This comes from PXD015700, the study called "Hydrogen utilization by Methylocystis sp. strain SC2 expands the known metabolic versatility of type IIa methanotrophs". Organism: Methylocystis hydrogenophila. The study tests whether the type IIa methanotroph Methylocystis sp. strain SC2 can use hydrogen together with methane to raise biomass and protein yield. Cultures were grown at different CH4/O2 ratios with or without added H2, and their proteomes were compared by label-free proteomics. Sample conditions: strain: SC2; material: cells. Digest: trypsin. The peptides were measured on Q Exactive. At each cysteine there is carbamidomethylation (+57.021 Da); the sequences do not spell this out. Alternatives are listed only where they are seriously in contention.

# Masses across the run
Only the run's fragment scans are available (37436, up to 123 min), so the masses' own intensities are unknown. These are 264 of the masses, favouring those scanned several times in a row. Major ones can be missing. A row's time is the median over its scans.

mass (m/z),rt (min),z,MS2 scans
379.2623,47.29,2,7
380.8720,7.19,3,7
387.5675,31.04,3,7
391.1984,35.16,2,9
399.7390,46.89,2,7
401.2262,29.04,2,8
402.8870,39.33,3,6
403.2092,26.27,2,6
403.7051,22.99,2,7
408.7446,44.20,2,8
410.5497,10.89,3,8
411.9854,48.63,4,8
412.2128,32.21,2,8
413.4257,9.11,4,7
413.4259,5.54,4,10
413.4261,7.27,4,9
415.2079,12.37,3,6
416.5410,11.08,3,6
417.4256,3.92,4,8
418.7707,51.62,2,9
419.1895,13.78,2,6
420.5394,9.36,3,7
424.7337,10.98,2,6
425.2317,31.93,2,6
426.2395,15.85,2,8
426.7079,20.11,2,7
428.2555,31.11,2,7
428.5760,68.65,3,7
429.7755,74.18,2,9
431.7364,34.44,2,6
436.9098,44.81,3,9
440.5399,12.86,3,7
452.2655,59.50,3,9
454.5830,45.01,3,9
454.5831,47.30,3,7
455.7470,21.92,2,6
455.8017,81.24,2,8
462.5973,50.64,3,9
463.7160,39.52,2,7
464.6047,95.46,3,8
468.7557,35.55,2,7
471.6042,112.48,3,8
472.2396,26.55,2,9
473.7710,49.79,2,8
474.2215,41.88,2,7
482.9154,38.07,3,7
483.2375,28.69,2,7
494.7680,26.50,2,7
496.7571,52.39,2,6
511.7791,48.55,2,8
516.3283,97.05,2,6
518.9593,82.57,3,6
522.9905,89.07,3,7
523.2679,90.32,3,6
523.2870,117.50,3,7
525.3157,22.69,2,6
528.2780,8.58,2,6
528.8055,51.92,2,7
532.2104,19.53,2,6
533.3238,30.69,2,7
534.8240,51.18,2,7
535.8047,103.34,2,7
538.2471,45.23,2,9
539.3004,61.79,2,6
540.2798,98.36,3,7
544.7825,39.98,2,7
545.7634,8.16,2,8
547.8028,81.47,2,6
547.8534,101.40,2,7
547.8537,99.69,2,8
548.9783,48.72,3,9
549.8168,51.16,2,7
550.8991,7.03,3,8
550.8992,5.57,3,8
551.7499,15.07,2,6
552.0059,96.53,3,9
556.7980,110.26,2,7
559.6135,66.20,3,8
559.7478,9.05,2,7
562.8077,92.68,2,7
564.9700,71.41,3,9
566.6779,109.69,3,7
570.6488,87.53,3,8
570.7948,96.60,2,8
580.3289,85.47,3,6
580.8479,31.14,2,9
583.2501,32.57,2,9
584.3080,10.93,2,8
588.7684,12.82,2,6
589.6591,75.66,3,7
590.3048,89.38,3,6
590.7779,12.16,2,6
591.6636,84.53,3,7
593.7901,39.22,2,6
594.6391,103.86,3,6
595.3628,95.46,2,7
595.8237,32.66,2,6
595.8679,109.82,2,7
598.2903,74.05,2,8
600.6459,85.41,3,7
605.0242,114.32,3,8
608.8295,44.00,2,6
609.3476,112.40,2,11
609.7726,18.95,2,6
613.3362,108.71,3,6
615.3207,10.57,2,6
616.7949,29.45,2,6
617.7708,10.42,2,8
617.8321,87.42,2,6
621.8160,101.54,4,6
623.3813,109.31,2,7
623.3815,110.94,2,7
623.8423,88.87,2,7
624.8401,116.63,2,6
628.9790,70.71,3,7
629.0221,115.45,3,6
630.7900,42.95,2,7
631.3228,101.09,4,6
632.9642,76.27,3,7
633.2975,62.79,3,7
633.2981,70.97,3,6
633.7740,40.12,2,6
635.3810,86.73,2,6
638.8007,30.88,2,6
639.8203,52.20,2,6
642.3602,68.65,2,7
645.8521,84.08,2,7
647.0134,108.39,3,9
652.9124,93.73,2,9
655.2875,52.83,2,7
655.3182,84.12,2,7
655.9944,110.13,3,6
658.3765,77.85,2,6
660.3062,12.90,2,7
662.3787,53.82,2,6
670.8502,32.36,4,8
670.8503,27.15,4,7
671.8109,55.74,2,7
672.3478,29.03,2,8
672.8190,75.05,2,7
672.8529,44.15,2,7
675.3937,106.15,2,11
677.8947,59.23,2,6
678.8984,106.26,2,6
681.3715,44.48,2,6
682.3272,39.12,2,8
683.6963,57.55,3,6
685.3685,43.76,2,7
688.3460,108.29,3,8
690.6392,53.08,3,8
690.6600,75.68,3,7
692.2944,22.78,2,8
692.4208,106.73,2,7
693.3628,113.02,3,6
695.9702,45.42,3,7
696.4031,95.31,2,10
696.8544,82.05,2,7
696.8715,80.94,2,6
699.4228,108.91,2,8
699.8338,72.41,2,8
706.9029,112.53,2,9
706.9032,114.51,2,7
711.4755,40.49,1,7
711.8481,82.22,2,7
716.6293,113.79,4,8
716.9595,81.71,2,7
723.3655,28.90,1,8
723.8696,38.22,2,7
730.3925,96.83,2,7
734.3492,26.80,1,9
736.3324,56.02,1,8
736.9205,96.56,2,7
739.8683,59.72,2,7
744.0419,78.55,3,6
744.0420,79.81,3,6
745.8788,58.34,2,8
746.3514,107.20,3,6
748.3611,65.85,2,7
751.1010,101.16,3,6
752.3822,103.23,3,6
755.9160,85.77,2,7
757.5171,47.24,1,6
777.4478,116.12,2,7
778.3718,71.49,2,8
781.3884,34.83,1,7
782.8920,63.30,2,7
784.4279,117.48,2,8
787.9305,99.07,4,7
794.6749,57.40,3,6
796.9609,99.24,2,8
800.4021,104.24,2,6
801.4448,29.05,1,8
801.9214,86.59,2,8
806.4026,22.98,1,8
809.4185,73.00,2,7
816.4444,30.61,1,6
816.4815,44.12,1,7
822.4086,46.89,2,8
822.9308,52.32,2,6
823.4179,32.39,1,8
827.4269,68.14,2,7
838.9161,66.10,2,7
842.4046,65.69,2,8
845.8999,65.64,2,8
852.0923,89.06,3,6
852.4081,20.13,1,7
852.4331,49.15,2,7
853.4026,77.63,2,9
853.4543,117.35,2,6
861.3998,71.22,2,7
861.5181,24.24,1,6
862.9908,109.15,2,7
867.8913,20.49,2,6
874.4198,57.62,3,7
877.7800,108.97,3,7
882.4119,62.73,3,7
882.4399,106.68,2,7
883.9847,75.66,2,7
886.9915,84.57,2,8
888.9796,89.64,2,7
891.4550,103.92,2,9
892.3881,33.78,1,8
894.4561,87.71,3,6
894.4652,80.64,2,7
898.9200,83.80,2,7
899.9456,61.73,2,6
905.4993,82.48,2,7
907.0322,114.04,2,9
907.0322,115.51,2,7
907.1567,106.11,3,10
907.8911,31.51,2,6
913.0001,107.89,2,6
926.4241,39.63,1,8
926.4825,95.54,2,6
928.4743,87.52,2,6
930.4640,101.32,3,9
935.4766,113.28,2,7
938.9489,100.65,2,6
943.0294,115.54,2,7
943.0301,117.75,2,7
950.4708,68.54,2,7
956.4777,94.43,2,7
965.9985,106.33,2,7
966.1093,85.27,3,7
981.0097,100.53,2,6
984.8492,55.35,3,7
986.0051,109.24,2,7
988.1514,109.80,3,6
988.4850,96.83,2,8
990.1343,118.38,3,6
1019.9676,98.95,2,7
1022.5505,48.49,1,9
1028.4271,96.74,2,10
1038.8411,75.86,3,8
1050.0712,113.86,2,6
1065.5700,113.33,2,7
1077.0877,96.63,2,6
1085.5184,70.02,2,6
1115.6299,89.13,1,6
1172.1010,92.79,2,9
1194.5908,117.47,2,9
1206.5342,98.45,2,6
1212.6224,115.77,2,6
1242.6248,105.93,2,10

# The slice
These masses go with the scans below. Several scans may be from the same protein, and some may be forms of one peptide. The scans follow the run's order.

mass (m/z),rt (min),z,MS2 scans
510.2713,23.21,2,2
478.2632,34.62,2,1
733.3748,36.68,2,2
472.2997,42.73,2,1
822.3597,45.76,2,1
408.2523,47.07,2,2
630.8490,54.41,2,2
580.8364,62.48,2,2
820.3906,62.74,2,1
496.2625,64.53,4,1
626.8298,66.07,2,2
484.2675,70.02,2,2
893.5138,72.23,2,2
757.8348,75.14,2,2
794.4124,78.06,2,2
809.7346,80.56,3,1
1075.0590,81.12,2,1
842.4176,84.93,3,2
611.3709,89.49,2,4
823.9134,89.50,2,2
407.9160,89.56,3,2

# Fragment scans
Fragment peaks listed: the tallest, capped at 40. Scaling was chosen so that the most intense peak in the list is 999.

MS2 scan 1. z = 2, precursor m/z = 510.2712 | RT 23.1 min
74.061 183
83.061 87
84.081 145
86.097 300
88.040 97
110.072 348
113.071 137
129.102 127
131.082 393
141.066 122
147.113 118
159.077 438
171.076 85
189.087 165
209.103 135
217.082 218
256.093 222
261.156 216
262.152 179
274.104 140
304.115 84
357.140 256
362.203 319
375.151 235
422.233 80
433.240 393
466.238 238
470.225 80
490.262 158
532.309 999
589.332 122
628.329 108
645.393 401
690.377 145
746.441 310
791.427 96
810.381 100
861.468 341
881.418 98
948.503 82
First choice: ASDTIVATGGK [99%]
Ions assigned:
| m/z | ion |
|---|---|
| 74.061 | Imm-T |
| 84.081 | Imm-K-NH3 |
| 86.097 | Imm-L/I |
| 88.040 | Imm-D |
| 129.102 | y1-H2O |
| 131.082 | a2 |
| 141.066 | b2-H2O |
| 147.113 | y1 |
| 159.077 | b2 |
| 189.087 | int DT-CO |
| 217.082 | int DT |
| 256.093 | b3-H2O |
| 261.156 | y3 |
| 274.104 | b3 |
| 304.115 | int SDT |
| 357.140 | b4-H2O |
| 362.203 | y4 |
| 375.151 | b4 |
| 422.233 | y9-H2O^2 |
| 433.240 | y5 |
| 466.238 | y10-NH3^2 |
| 470.225 | b5-H2O |
| 532.309 | y6 |
| 645.393 | y7 |
| 746.441 | y8 |
| 861.468 | y9 |
| 948.503 | y10 |

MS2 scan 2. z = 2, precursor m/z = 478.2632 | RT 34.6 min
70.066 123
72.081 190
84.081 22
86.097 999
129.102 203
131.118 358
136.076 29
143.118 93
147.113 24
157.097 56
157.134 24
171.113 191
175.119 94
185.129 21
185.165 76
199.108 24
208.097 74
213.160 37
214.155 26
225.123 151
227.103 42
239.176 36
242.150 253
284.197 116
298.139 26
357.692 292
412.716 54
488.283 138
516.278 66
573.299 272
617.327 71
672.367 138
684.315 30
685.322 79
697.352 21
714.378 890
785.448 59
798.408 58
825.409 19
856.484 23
First choice: LQPEALER [98%]
Ions assigned:
| m/z | ion |
|---|---|
| 70.066 | Imm-P |
| 86.097 | Imm-L/I |
| 157.134 | int AL-CO |
| 175.119 | y1 |
| 185.129 | int AL |
| 199.108 | int PE-CO |
| 214.155 | a2 |
| 225.123 | b2-NH3 |
| 227.103 | int PE |
| 242.150 | b2 |
| 298.139 | int PEA |
| 357.692 | y6^2 |
| 412.716 | y7-H2O^2 |
| 488.283 | y4 |
| 617.327 | y5 |
| 697.352 | y6-NH3 |
| 714.378 | y6 |
| 825.409 | y7-NH3 |

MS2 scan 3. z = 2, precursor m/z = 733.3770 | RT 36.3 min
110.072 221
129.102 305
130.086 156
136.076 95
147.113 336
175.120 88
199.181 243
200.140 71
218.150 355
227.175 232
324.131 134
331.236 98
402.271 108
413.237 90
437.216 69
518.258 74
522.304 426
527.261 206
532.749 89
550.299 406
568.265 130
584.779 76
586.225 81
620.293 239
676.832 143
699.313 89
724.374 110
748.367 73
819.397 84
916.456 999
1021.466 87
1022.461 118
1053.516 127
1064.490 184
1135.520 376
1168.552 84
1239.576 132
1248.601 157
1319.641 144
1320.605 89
First choice: LLADHPACGEALAK [99%]
Ions assigned:
| m/z | ion |
|---|---|
| 110.072 | Imm-H |
| 129.102 | y1-H2O |
| 130.086 | y1-NH3 |
| 147.113 | y1 |
| 199.181 | a2 |
| 200.140 | y2-H2O |
| 218.150 | y2 |
| 227.175 | b2 |
| 324.131 | int ADH |
| 331.236 | y3 |
| 402.271 | y4 |
| 413.237 | b4 |
| 437.216 | int LADH |
| 518.258 | y10-H2O^2 |
| 522.304 | a5 |
| 527.261 | y10^2 |
| 532.749 | b10^2 |
| 550.299 | b5 |
| 568.265 | b11^2 |
| 584.779 | y11^2 |
| 586.225 | int PACGEA |
| 620.293 | y12^2 |
| 676.832 | y13^2 |
| 724.374 | prec-H2O^2 |
| 748.367 | y7 |
| 819.397 | y8 |
| 916.456 | y9 |
| 1053.516 | y10 |
| 1064.490 | b10 |
| 1135.520 | b11 |
| 1168.552 | y11 |
| 1239.576 | y12 |
| 1248.601 | b12 |
| 1319.641 | b13 |

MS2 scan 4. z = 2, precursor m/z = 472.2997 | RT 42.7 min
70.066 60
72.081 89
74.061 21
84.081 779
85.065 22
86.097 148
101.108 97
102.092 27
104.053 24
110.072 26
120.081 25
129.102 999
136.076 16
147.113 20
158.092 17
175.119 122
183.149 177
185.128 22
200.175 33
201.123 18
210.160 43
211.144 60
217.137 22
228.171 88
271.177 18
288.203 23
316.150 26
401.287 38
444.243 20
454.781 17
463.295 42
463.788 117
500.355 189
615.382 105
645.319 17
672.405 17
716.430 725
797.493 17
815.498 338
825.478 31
First choice: KVTDVLLR [99%]
Ions assigned:
| m/z | ion |
|---|---|
| 72.081 | Imm-V |
| 74.061 | Imm-T |
| 84.081 | Imm-K-NH3 |
| 86.097 | Imm-L/I |
| 101.108 | a1 |
| 158.092 | y1-NH3 |
| 175.119 | y1 |
| 200.175 | a2 |
| 201.123 | int VT |
| 210.160 | b2-H2O |
| 211.144 | b2-NH3 |
| 228.171 | b2 |
| 271.177 | y2-NH3 |
| 288.203 | y2 |
| 316.150 | int VTD |
| 401.287 | y3 |
| 444.243 | b4 |
| 463.295 | prec-H2O^2 |
| 463.788 | prec-NH3^2 |
| 500.355 | y4 |
| 615.382 | y5 |
| 716.430 | y6 |
| 797.493 | y7-H2O |
| 815.498 | y7 |

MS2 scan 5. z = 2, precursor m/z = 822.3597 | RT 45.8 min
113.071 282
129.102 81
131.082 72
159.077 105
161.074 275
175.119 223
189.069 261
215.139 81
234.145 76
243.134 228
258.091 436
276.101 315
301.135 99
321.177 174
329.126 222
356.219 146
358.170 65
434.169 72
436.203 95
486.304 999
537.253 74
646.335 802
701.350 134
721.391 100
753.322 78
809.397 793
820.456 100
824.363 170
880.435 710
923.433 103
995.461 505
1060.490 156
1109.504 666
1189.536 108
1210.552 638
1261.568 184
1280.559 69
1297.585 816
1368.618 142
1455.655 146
First choice: GMSASTNDAYCPTLR [99%]
Ions assigned:
| m/z | ion |
|---|---|
| 131.082 | int SA-CO |
| 159.077 | int SA |
| 161.074 | a2 |
| 175.119 | y1 |
| 189.069 | b2 |
| 215.139 | int TL |
| 258.091 | b3-H2O |
| 276.101 | b3 |
| 329.126 | b4-H2O |
| 434.169 | b5 |
| 486.304 | y4 |
| 646.335 | y5 |
| 809.397 | y6 |
| 880.435 | y7 |
| 995.461 | y8 |
| 1109.504 | y9 |
| 1210.552 | y10 |
| 1280.559 | y11-NH3 |
| 1297.585 | y11 |
| 1368.618 | y12 |
| 1455.655 | y13 |
Looks chimeric with: LELVEHVASETDSSK (2+, m/z 822.41): y2 234.145, b2 243.134, y3 321.177, b3 356.219, y4 436.203, y5 537.253, b6 721.391, y7 753.322, b7 820.456, y8 824.363, y9 923.433, y10 1060.490, y11 1189.536

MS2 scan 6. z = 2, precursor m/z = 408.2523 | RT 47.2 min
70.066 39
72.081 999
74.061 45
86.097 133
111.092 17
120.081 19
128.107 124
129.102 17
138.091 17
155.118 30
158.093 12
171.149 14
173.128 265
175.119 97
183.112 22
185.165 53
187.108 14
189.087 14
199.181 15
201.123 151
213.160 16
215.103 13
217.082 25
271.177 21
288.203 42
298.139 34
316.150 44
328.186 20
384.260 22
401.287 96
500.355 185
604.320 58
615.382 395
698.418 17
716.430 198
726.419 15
Relative to scan 4, this peptide measures about 128.09 Da lighter. Shared peaks include that scan's y1, y2, y3, y4, y5 and y6. Moved by the same mass: scan 4's b4 to 316.150 (b3 here).
First choice: VTDVLLR [99%]
Ions assigned:
| m/z | ion |
|---|---|
| 72.081 | Imm-V |
| 74.061 | Imm-T |
| 86.097 | Imm-L/I |
| 158.093 | y1-NH3 |
| 173.128 | a2 |
| 175.119 | y1 |
| 183.112 | b2-H2O |
| 185.165 | int VL-CO |
| 187.108 | int DV-CO |
| 189.087 | int TD-CO |
| 201.123 | b2 |
| 213.160 | int VL |
| 215.103 | int DV |
| 217.082 | int TD |
| 271.177 | y2-NH3 |
| 288.203 | y2 |
| 298.139 | b3-H2O |
| 316.150 | b3 |
| 328.186 | int DVL |
| 384.260 | y3-NH3 |
| 401.287 | y3 |
| 500.355 | y4 |
| 615.382 | y5 |
| 698.418 | y6-H2O |
| 716.430 | y6 |

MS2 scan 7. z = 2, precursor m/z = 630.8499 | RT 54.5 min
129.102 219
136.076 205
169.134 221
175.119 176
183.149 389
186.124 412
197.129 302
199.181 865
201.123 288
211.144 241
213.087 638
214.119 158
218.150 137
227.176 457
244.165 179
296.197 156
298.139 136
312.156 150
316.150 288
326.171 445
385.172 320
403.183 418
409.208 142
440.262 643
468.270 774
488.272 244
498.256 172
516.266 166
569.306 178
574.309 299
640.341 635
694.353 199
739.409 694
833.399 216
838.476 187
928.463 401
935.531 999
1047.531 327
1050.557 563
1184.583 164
First choice: LPDPVVAEPAPR [99%]
Ions assigned:
| m/z | ion |
|---|---|
| 169.134 | int PV-CO |
| 175.119 | y1 |
| 183.149 | a2 |
| 197.129 | int PV |
| 211.144 | b2 |
| 213.087 | int PD |
| 296.197 | int PVV |
| 298.139 | int AEP |
| 312.156 | int DPV |
| 326.171 | b3 |
| 409.208 | int PDPV |
| 440.262 | y4 |
| 468.270 | y9^2 |
| 569.306 | y5 |
| 574.309 | y11^2 |
| 640.341 | y6 |
| 739.409 | y7 |
| 838.476 | y8 |
| 935.531 | y9 |
| 1050.557 | y10 |

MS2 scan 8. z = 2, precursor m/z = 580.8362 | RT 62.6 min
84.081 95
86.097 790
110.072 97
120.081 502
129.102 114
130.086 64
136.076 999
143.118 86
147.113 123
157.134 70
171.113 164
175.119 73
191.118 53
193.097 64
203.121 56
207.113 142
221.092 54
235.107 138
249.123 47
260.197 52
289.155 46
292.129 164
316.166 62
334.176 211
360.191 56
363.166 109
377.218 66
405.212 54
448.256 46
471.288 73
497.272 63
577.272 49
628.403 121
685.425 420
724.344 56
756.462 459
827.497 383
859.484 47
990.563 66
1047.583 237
First choice: IGYAAGPSALIK [99%]
Ions assigned:
| m/z | ion |
|---|---|
| 84.081 | Imm-K-NH3 |
| 86.097 | Imm-L/I |
| 129.102 | y1-H2O |
| 130.086 | y1-NH3 |
| 136.076 | Imm-Y |
| 143.118 | a2 |
| 147.113 | y1 |
| 171.113 | b2 |
| 193.097 | int GY-CO |
| 207.113 | int YA-CO |
| 221.092 | int GY |
| 235.107 | int YA |
| 260.197 | y2 |
| 292.129 | int GYA |
| 316.166 | b3-H2O |
| 334.176 | b3 |
| 363.166 | int GYAA |
| 377.218 | a4 |
| 405.212 | b4 |
| 628.403 | y6 |
| 685.425 | y7 |
| 756.462 | y8 |
| 827.497 | y9 |
| 990.563 | y10 |
| 1047.583 | y11 |

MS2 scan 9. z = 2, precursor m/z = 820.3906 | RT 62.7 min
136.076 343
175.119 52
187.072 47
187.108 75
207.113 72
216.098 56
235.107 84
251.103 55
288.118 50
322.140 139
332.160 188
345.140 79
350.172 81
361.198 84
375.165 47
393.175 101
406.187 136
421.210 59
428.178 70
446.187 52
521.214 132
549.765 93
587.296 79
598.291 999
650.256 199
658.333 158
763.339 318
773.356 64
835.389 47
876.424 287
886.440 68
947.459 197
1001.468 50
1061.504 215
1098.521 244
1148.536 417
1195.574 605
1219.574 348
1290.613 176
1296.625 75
First choice: VSYAASNALLEDACR [99%]
Ions assigned:
| m/z | ion |
|---|---|
| 136.076 | Imm-Y |
| 175.119 | y1 |
| 187.072 | int DA |
| 187.108 | b2 |
| 207.113 | int YA-CO |
| 235.107 | int YA |
| 251.103 | int SY |
| 322.140 | int SYA |
| 332.160 | b3-H2O |
| 350.172 | b3 |
| 393.175 | int SYAA |
| 406.187 | y3 |
| 421.210 | b4 |
| 521.214 | y4 |
| 650.256 | y5 |
| 763.339 | y6 |
| 876.424 | y7 |
| 947.459 | y8 |
| 1061.504 | y9 |
| 1148.536 | y10 |
| 1219.574 | y11 |
| 1290.613 | y12 |

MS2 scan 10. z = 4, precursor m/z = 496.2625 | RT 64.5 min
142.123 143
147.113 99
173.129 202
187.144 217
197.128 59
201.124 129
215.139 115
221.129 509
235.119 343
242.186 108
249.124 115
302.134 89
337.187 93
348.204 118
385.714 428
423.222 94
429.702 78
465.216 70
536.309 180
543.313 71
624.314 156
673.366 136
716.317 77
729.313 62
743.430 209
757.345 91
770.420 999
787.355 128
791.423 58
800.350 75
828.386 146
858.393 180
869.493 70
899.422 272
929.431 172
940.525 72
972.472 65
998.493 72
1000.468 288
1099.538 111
First choice: ITVDRDEAAAAVPHIFEK [90%]
Ions assigned:
| m/z | ion |
|---|---|
| 147.113 | y1 |
| 187.144 | a2 |
| 197.128 | b2-H2O |
| 215.139 | b2 |
| 337.187 | y5^2 |
| 348.204 | int PHI |
| 385.714 | y6^2 |
| 423.222 | y3 |
| 536.309 | y4 |
| 624.314 | int PHIFE |
| 673.366 | y5 |
| 770.420 | y6 |
| 869.493 | y7 |
| 940.525 | y8 |

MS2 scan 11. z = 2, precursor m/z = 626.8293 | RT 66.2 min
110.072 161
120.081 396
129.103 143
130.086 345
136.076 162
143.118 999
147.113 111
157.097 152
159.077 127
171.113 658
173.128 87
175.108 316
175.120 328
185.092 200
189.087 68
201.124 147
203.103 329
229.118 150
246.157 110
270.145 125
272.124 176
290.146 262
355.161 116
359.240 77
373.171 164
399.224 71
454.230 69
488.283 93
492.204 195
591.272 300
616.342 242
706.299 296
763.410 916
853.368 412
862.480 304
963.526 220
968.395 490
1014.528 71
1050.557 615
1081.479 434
First choice: TTSTVFQELAR [99%]
Ions assigned:
| m/z | ion |
|---|---|
| 120.081 | Imm-F |
| 173.128 | int TV-CO |
| 175.108 | a2 |
| 175.120 | y1 |
| 185.092 | b2-H2O |
| 189.087 | int TS |
| 201.124 | int TV |
| 203.103 | b2 |
| 246.157 | y2 |
| 272.124 | b3-H2O |
| 359.240 | y3 |
| 373.171 | b4-H2O |
| 488.283 | y4 |
| 616.342 | y5 |
| 763.410 | y6 |
| 862.480 | y7 |
| 963.526 | y8 |
| 1050.557 | y9 |

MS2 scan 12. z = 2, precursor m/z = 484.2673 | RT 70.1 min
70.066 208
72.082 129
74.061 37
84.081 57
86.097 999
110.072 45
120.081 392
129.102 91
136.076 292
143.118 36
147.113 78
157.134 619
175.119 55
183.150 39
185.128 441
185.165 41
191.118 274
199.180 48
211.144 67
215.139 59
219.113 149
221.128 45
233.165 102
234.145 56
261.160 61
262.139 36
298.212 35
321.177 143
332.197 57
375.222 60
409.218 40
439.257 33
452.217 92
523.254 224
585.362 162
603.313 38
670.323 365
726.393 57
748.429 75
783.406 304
First choice: ALLFAMSSK [99%]
Ions assigned:
| m/z | ion |
|---|---|
| 84.081 | Imm-K-NH3 |
| 86.097 | Imm-L/I |
| 120.081 | Imm-F |
| 129.102 | y1-H2O |
| 147.113 | y1 |
| 157.134 | a2 |
| 185.128 | b2 |
| 191.118 | int FA-CO |
| 219.113 | int FA |
| 233.165 | int LF-CO |
| 234.145 | y2 |
| 261.160 | int LF |
| 298.212 | b3 |
| 321.177 | y3 |
| 332.197 | int LFA |
| 452.217 | y4 |
| 523.254 | y5 |
| 670.323 | y6 |
| 783.406 | y7 |

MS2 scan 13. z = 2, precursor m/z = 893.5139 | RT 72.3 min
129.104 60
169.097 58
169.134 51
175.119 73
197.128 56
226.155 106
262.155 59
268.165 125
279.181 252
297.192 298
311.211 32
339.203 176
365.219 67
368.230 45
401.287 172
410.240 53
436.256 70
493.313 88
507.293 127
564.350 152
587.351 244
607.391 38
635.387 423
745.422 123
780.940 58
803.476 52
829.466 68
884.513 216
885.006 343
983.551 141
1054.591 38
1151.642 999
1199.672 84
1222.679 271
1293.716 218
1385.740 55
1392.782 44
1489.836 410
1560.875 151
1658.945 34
First choice: no confident match

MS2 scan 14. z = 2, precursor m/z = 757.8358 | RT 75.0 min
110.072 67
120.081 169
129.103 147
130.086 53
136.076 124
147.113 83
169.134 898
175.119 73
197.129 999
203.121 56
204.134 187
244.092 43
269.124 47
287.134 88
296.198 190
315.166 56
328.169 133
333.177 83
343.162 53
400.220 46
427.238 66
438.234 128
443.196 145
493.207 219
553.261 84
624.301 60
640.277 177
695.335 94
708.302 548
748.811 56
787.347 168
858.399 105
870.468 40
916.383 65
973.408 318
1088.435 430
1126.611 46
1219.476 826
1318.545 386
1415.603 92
First choice: VPVMDGEFFCEGK [99%]
Ions assigned:
| m/z | ion |
|---|---|
| 120.081 | Imm-F |
| 129.103 | y1-H2O |
| 130.086 | y1-NH3 |
| 147.113 | y1 |
| 169.134 | a2 |
| 197.129 | b2 |
| 204.134 | y2 |
| 296.198 | b3 |
| 315.166 | y3-H2O |
| 328.169 | int PVM |
| 333.177 | y3 |
| 427.238 | b4 |
| 443.196 | int PVMD |
| 493.207 | y4 |
| 640.277 | y5 |
| 708.302 | y12^2 |
| 787.347 | y6 |
| 916.383 | y7 |
| 973.408 | y8 |
| 1088.435 | y9 |
| 1219.476 | y10 |
| 1318.545 | y11 |
| 1415.603 | y12 |

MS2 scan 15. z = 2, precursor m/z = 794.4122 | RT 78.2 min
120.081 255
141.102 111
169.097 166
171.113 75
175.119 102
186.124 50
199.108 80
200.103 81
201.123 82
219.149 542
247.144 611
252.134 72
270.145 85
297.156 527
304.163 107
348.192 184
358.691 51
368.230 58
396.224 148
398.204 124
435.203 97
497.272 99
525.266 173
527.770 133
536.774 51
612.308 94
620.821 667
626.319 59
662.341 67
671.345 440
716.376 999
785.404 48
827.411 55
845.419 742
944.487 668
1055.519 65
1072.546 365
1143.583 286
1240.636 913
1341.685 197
First choice: FVTPAQVEPALMER [99%]
Ions assigned:
| m/z | ion |
|---|---|
| 120.081 | Imm-F |
| 141.102 | int PA-CO |
| 169.097 | int PA |
| 171.113 | int TP-CO |
| 175.119 | y1 |
| 199.108 | int TP |
| 200.103 | int AQ |
| 201.123 | int VT |
| 219.149 | a2 |
| 247.144 | b2 |
| 252.134 | int TPA-H2O |
| 270.145 | int TPA |
| 297.156 | int PAQ |
| 304.163 | y2 |
| 348.192 | b3 |
| 396.224 | int PAQV |
| 398.204 | int TPAQ |
| 435.203 | y3 |
| 525.266 | int PAQVE |
| 527.770 | y9-H2O^2 |
| 536.774 | y9^2 |
| 612.308 | y11-NH3^2 |
| 620.821 | y11^2 |
| 662.341 | y12-H2O^2 |
| 671.345 | y12^2 |
| 716.376 | y6 |
| 785.404 | prec-H2O^2 |
| 827.411 | y7-H2O |
| 845.419 | y7 |
| 944.487 | y8 |
| 1055.519 | y9-NH3 |
| 1072.546 | y9 |
| 1143.583 | y10 |
| 1240.636 | y11 |
| 1341.685 | y12 |

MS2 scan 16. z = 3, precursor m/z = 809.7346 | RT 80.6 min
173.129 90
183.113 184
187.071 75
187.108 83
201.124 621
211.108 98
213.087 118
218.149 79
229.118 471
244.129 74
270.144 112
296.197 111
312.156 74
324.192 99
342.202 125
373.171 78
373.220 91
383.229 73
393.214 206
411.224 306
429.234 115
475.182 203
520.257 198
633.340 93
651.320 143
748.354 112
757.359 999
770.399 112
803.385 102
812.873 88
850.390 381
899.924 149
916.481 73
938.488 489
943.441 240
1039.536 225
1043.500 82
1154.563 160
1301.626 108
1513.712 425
First choice: EVISLSVGEPDFDTPAHICAAAK [99%]
Ions assigned:
| m/z | ion |
|---|---|
| 187.071 | int GE |
| 187.108 | int SV |
| 201.124 | a2 |
| 211.108 | b2-H2O |
| 213.087 | int PD |
| 218.149 | y2 |
| 229.118 | b2 |
| 244.129 | int SVG |
| 270.144 | int TPA |
| 324.192 | b3-H2O |
| 342.202 | b3 |
| 373.171 | int SVGE |
| 411.224 | b4-H2O |
| 429.234 | b4 |
| 475.182 | int PDFD |
| 520.257 | y5 |
| 633.340 | y6 |
| 651.320 | y12^2 |
| 748.354 | y14-H2O^2 |
| 757.359 | y14^2 |
| 770.399 | y7 |
| 812.873 | y15-H2O^2 |
| 850.390 | y16^2 |
| 899.924 | y17^2 |
| 938.488 | y9 |
| 943.441 | y18^2 |
| 1039.536 | y10 |
| 1043.500 | y20^2 |
| 1154.563 | y11 |
| 1301.626 | y12 |
| 1513.712 | y14 |

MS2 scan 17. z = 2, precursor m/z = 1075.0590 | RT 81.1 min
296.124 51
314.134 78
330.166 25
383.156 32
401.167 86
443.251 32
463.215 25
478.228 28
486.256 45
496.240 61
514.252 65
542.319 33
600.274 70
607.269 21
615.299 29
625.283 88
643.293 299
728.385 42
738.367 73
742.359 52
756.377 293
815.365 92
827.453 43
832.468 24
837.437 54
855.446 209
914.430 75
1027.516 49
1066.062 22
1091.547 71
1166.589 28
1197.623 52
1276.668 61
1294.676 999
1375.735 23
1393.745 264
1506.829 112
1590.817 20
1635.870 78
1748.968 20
First choice: unidentified

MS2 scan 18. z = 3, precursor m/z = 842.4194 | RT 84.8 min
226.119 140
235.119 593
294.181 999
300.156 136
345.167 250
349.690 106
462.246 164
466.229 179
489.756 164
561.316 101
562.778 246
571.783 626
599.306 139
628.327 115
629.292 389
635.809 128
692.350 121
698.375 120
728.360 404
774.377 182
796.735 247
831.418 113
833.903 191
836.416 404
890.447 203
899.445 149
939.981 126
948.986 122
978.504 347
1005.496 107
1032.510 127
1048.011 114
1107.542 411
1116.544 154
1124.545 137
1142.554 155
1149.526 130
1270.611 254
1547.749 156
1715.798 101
First choice: HPQVHVLTDDIYEHLVYGDFK [99%]
Ions assigned:
| m/z | ion |
|---|---|
| 226.119 | int PQ |
| 235.119 | b2 |
| 294.181 | y2 |
| 300.156 | b5^2 |
| 345.167 | b3-H2O |
| 349.690 | b6^2 |
| 462.246 | b4 |
| 466.229 | y4 |
| 489.756 | y8^2 |
| 561.316 | int PQVHV |
| 562.778 | b10-H2O^2 |
| 571.783 | b10^2 |
| 599.306 | b5 |
| 628.327 | b11^2 |
| 629.292 | y5 |
| 635.809 | y10^2 |
| 692.350 | y11^2 |
| 698.375 | b6 |
| 728.360 | y6 |
| 774.377 | b13^2 |
| 796.735 | y20^3 |
| 833.903 | b14-H2O^2 |
| 836.416 | prec-H2O^3 |
| 890.447 | b15-H2O^2 |
| 899.445 | b15^2 |
| 939.981 | b16-H2O^2 |
| 948.986 | b16^2 |
| 978.504 | y8 |
| 1032.510 | y17^2 |
| 1107.542 | y9 |
| 1116.544 | b19^2 |
| 1124.545 | b10-H2O |
| 1142.554 | b10 |
| 1270.611 | y10 |
| 1547.749 | b13 |

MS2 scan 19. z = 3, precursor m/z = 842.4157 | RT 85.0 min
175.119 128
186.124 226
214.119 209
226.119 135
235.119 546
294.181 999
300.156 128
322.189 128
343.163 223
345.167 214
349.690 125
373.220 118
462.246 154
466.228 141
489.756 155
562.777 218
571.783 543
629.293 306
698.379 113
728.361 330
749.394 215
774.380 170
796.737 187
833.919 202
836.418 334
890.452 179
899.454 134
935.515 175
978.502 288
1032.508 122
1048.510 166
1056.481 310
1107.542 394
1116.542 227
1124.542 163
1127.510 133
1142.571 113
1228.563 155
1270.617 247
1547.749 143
The same precursor as scan 18 and at about the same time. The peaks in common include scan 18's y5, y6, y8, y8^2, y9, y10, y17^2 and y20^3.
First choice: HPQVHVLTDDIYEHLVYGDFK [99%]
Ions assigned:
| m/z | ion |
|---|---|
| 226.119 | int PQ |
| 235.119 | b2 |
| 294.181 | y2 |
| 300.156 | b5^2 |
| 345.167 | b3-H2O |
| 349.690 | b6^2 |
| 462.246 | b4 |
| 466.228 | y4 |
| 489.756 | y8^2 |
| 562.777 | b10-H2O^2 |
| 571.783 | b10^2 |
| 629.293 | y5 |
| 698.379 | b6 |
| 728.361 | y6 |
| 774.380 | b13^2 |
| 796.737 | y20^3 |
| 836.418 | prec-H2O^3 |
| 890.452 | b15-H2O^2 |
| 899.454 | b15^2 |
| 978.502 | y8 |
| 1032.508 | y17^2 |
| 1107.542 | y9 |
| 1116.542 | b19^2 |
| 1124.542 | b10-H2O |
| 1142.571 | b10 |
| 1270.617 | y10 |
| 1547.749 | b13 |

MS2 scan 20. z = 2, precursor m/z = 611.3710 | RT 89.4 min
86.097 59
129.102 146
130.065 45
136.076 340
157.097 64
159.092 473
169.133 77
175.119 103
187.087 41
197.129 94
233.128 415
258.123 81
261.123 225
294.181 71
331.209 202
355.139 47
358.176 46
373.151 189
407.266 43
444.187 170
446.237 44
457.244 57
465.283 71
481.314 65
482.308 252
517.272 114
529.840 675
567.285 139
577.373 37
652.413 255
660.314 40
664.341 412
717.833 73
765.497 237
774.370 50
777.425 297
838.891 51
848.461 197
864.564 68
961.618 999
First choice: YPPVLGIPPLR [99%]
Ions assigned:
| m/z | ion |
|---|---|
| 86.097 | Imm-L/I |
| 136.076 | Imm-Y |
| 169.133 | int PV-CO |
| 175.119 | y1 |
| 197.129 | int PV |
| 233.128 | a2 |
| 261.123 | b2 |
| 294.181 | int PPV |
| 358.176 | b3 |
| 407.266 | int PPVL |
| 457.244 | b4 |
| 465.283 | y4-NH3 |
| 481.314 | y9^2 |
| 482.308 | y4 |
| 529.840 | y10^2 |
| 577.373 | int PPVLGI |
| 652.413 | y6 |
| 765.497 | y7 |
| 864.564 | y8 |
| 961.618 | y9 |

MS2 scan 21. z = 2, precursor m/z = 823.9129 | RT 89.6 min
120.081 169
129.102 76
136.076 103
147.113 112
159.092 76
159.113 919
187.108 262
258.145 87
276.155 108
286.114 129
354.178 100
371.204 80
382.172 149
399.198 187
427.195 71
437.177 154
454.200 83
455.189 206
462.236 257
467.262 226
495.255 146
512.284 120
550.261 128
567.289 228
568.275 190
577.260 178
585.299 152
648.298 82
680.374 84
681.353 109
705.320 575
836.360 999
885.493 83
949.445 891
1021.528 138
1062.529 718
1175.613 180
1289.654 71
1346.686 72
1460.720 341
First choice: no confident match

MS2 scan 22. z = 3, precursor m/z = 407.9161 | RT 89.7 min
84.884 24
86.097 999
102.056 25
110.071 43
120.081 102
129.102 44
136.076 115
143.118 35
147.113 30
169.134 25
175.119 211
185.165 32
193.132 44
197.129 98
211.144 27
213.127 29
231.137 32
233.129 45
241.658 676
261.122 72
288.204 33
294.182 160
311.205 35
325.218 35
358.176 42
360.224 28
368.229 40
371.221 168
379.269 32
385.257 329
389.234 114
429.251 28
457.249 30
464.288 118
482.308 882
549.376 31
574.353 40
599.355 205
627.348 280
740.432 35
The same neutral mass as scan 20, in a different charge state and at about the same time. Shared peaks include scan 20's b2, b3, b4, y1 and y4.
First choice: YPPVLGIPPLR [99%]
Ions assigned:
| m/z | ion |
|---|---|
| 86.097 | Imm-L/I |
| 136.076 | Imm-Y |
| 169.134 | int PV-CO |
| 175.119 | y1 |
| 193.132 | y3^2 |
| 197.129 | int PV |
| 211.144 | int IP |
| 233.129 | a2 |
| 241.658 | y4^2 |
| 261.122 | b2 |
| 288.204 | y2 |
| 294.182 | int PPV |
| 358.176 | b3 |
| 368.229 | y3-NH3 |
| 385.257 | y3 |
| 429.251 | a4 |
| 457.249 | b4 |
| 464.288 | int PPVLG |
| 482.308 | y4 |
| 599.355 | a6 |
| 627.348 | b6 |
| 740.432 | b7 |

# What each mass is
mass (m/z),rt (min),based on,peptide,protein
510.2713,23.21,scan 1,ASDTIVATGGK,Aminotransferase (A0A3G8M4Z8)
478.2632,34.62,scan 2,LQPEALER,Aminotransferase (A0A3G8M4Z8)
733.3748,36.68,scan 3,LLADHPACGEALAK,ispG
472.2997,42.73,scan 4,KVTDVLLR,Aminotransferase (A0A3G8M4Z8)
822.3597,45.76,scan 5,GMSASTNDAYCPTLR,fhcD
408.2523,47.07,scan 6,VTDVLLR,Aminotransferase (A0A3G8M4Z8)
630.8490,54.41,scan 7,LPDPVVAEPAPR,ispG
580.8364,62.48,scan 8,IGYAAGPSALIK,Aminotransferase (A0A3G8M4Z8)
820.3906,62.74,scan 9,VSYAASNALLEDACR,Aminotransferase (A0A3G8M4Z8)
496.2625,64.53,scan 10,ITVDRDEAAAAVPHIFEK,ispG
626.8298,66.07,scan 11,TTSTVFQELAR,ispG
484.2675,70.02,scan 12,ALLFAMSSK,fhcD
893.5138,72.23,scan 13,unknown,-
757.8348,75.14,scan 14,VPVMDGEFFCEGK,fhcD
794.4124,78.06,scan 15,FVTPAQVEPALMER,Aminotransferase (A0A3G8M4Z8)
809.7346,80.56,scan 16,EVISLSVGEPDFDTPAHICAAAK,Aminotransferase (A0A3G8M4Z8)
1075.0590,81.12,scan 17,unknown,-
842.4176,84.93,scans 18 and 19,HPQVHVLTDDIYEHLVYGDFK,Aminotransferase (A0A3G8M4Z8)
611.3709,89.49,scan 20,YPPVLGIPPLR,Aminotransferase (A0A3G8M4Z8)
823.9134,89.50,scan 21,unknown,-
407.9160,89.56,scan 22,YPPVLGIPPLR,Aminotransferase (A0A3G8M4Z8)

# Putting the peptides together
- Scans 1, 2, 4, 6, 8, 9, 15, 16, 18, 19, 20 and 22: 10 peptides of Aminotransferase (EHO51_08570, A0A3G8M4Z8, Methylocystis rosea). These scans cover residues 32-54, 64-74, 91-101, 152-159, 188-230, 248-259 and 376-390 of its 400 residues.
- Scans 3, 7, 10 and 11: 4 peptides of 4-hydroxy-3-methylbut-2-en-1-yl diphosphate synthase (flavodoxin) (ispG, A0A3G8MAC2, Methylocystis rosea). These scans cover residues 10-21, 77-94, 115-128 and 323-333 of its 432 residues.
- Scans 5, 12 and 14: 3 peptides of Formylmethanofuran--tetrahydromethanopterin formyltransferase (fhcD, A0A3G8M6M5, Methylocystis rosea). These scans cover residues 77-85, 144-156 and 217-231 of its 302 residues.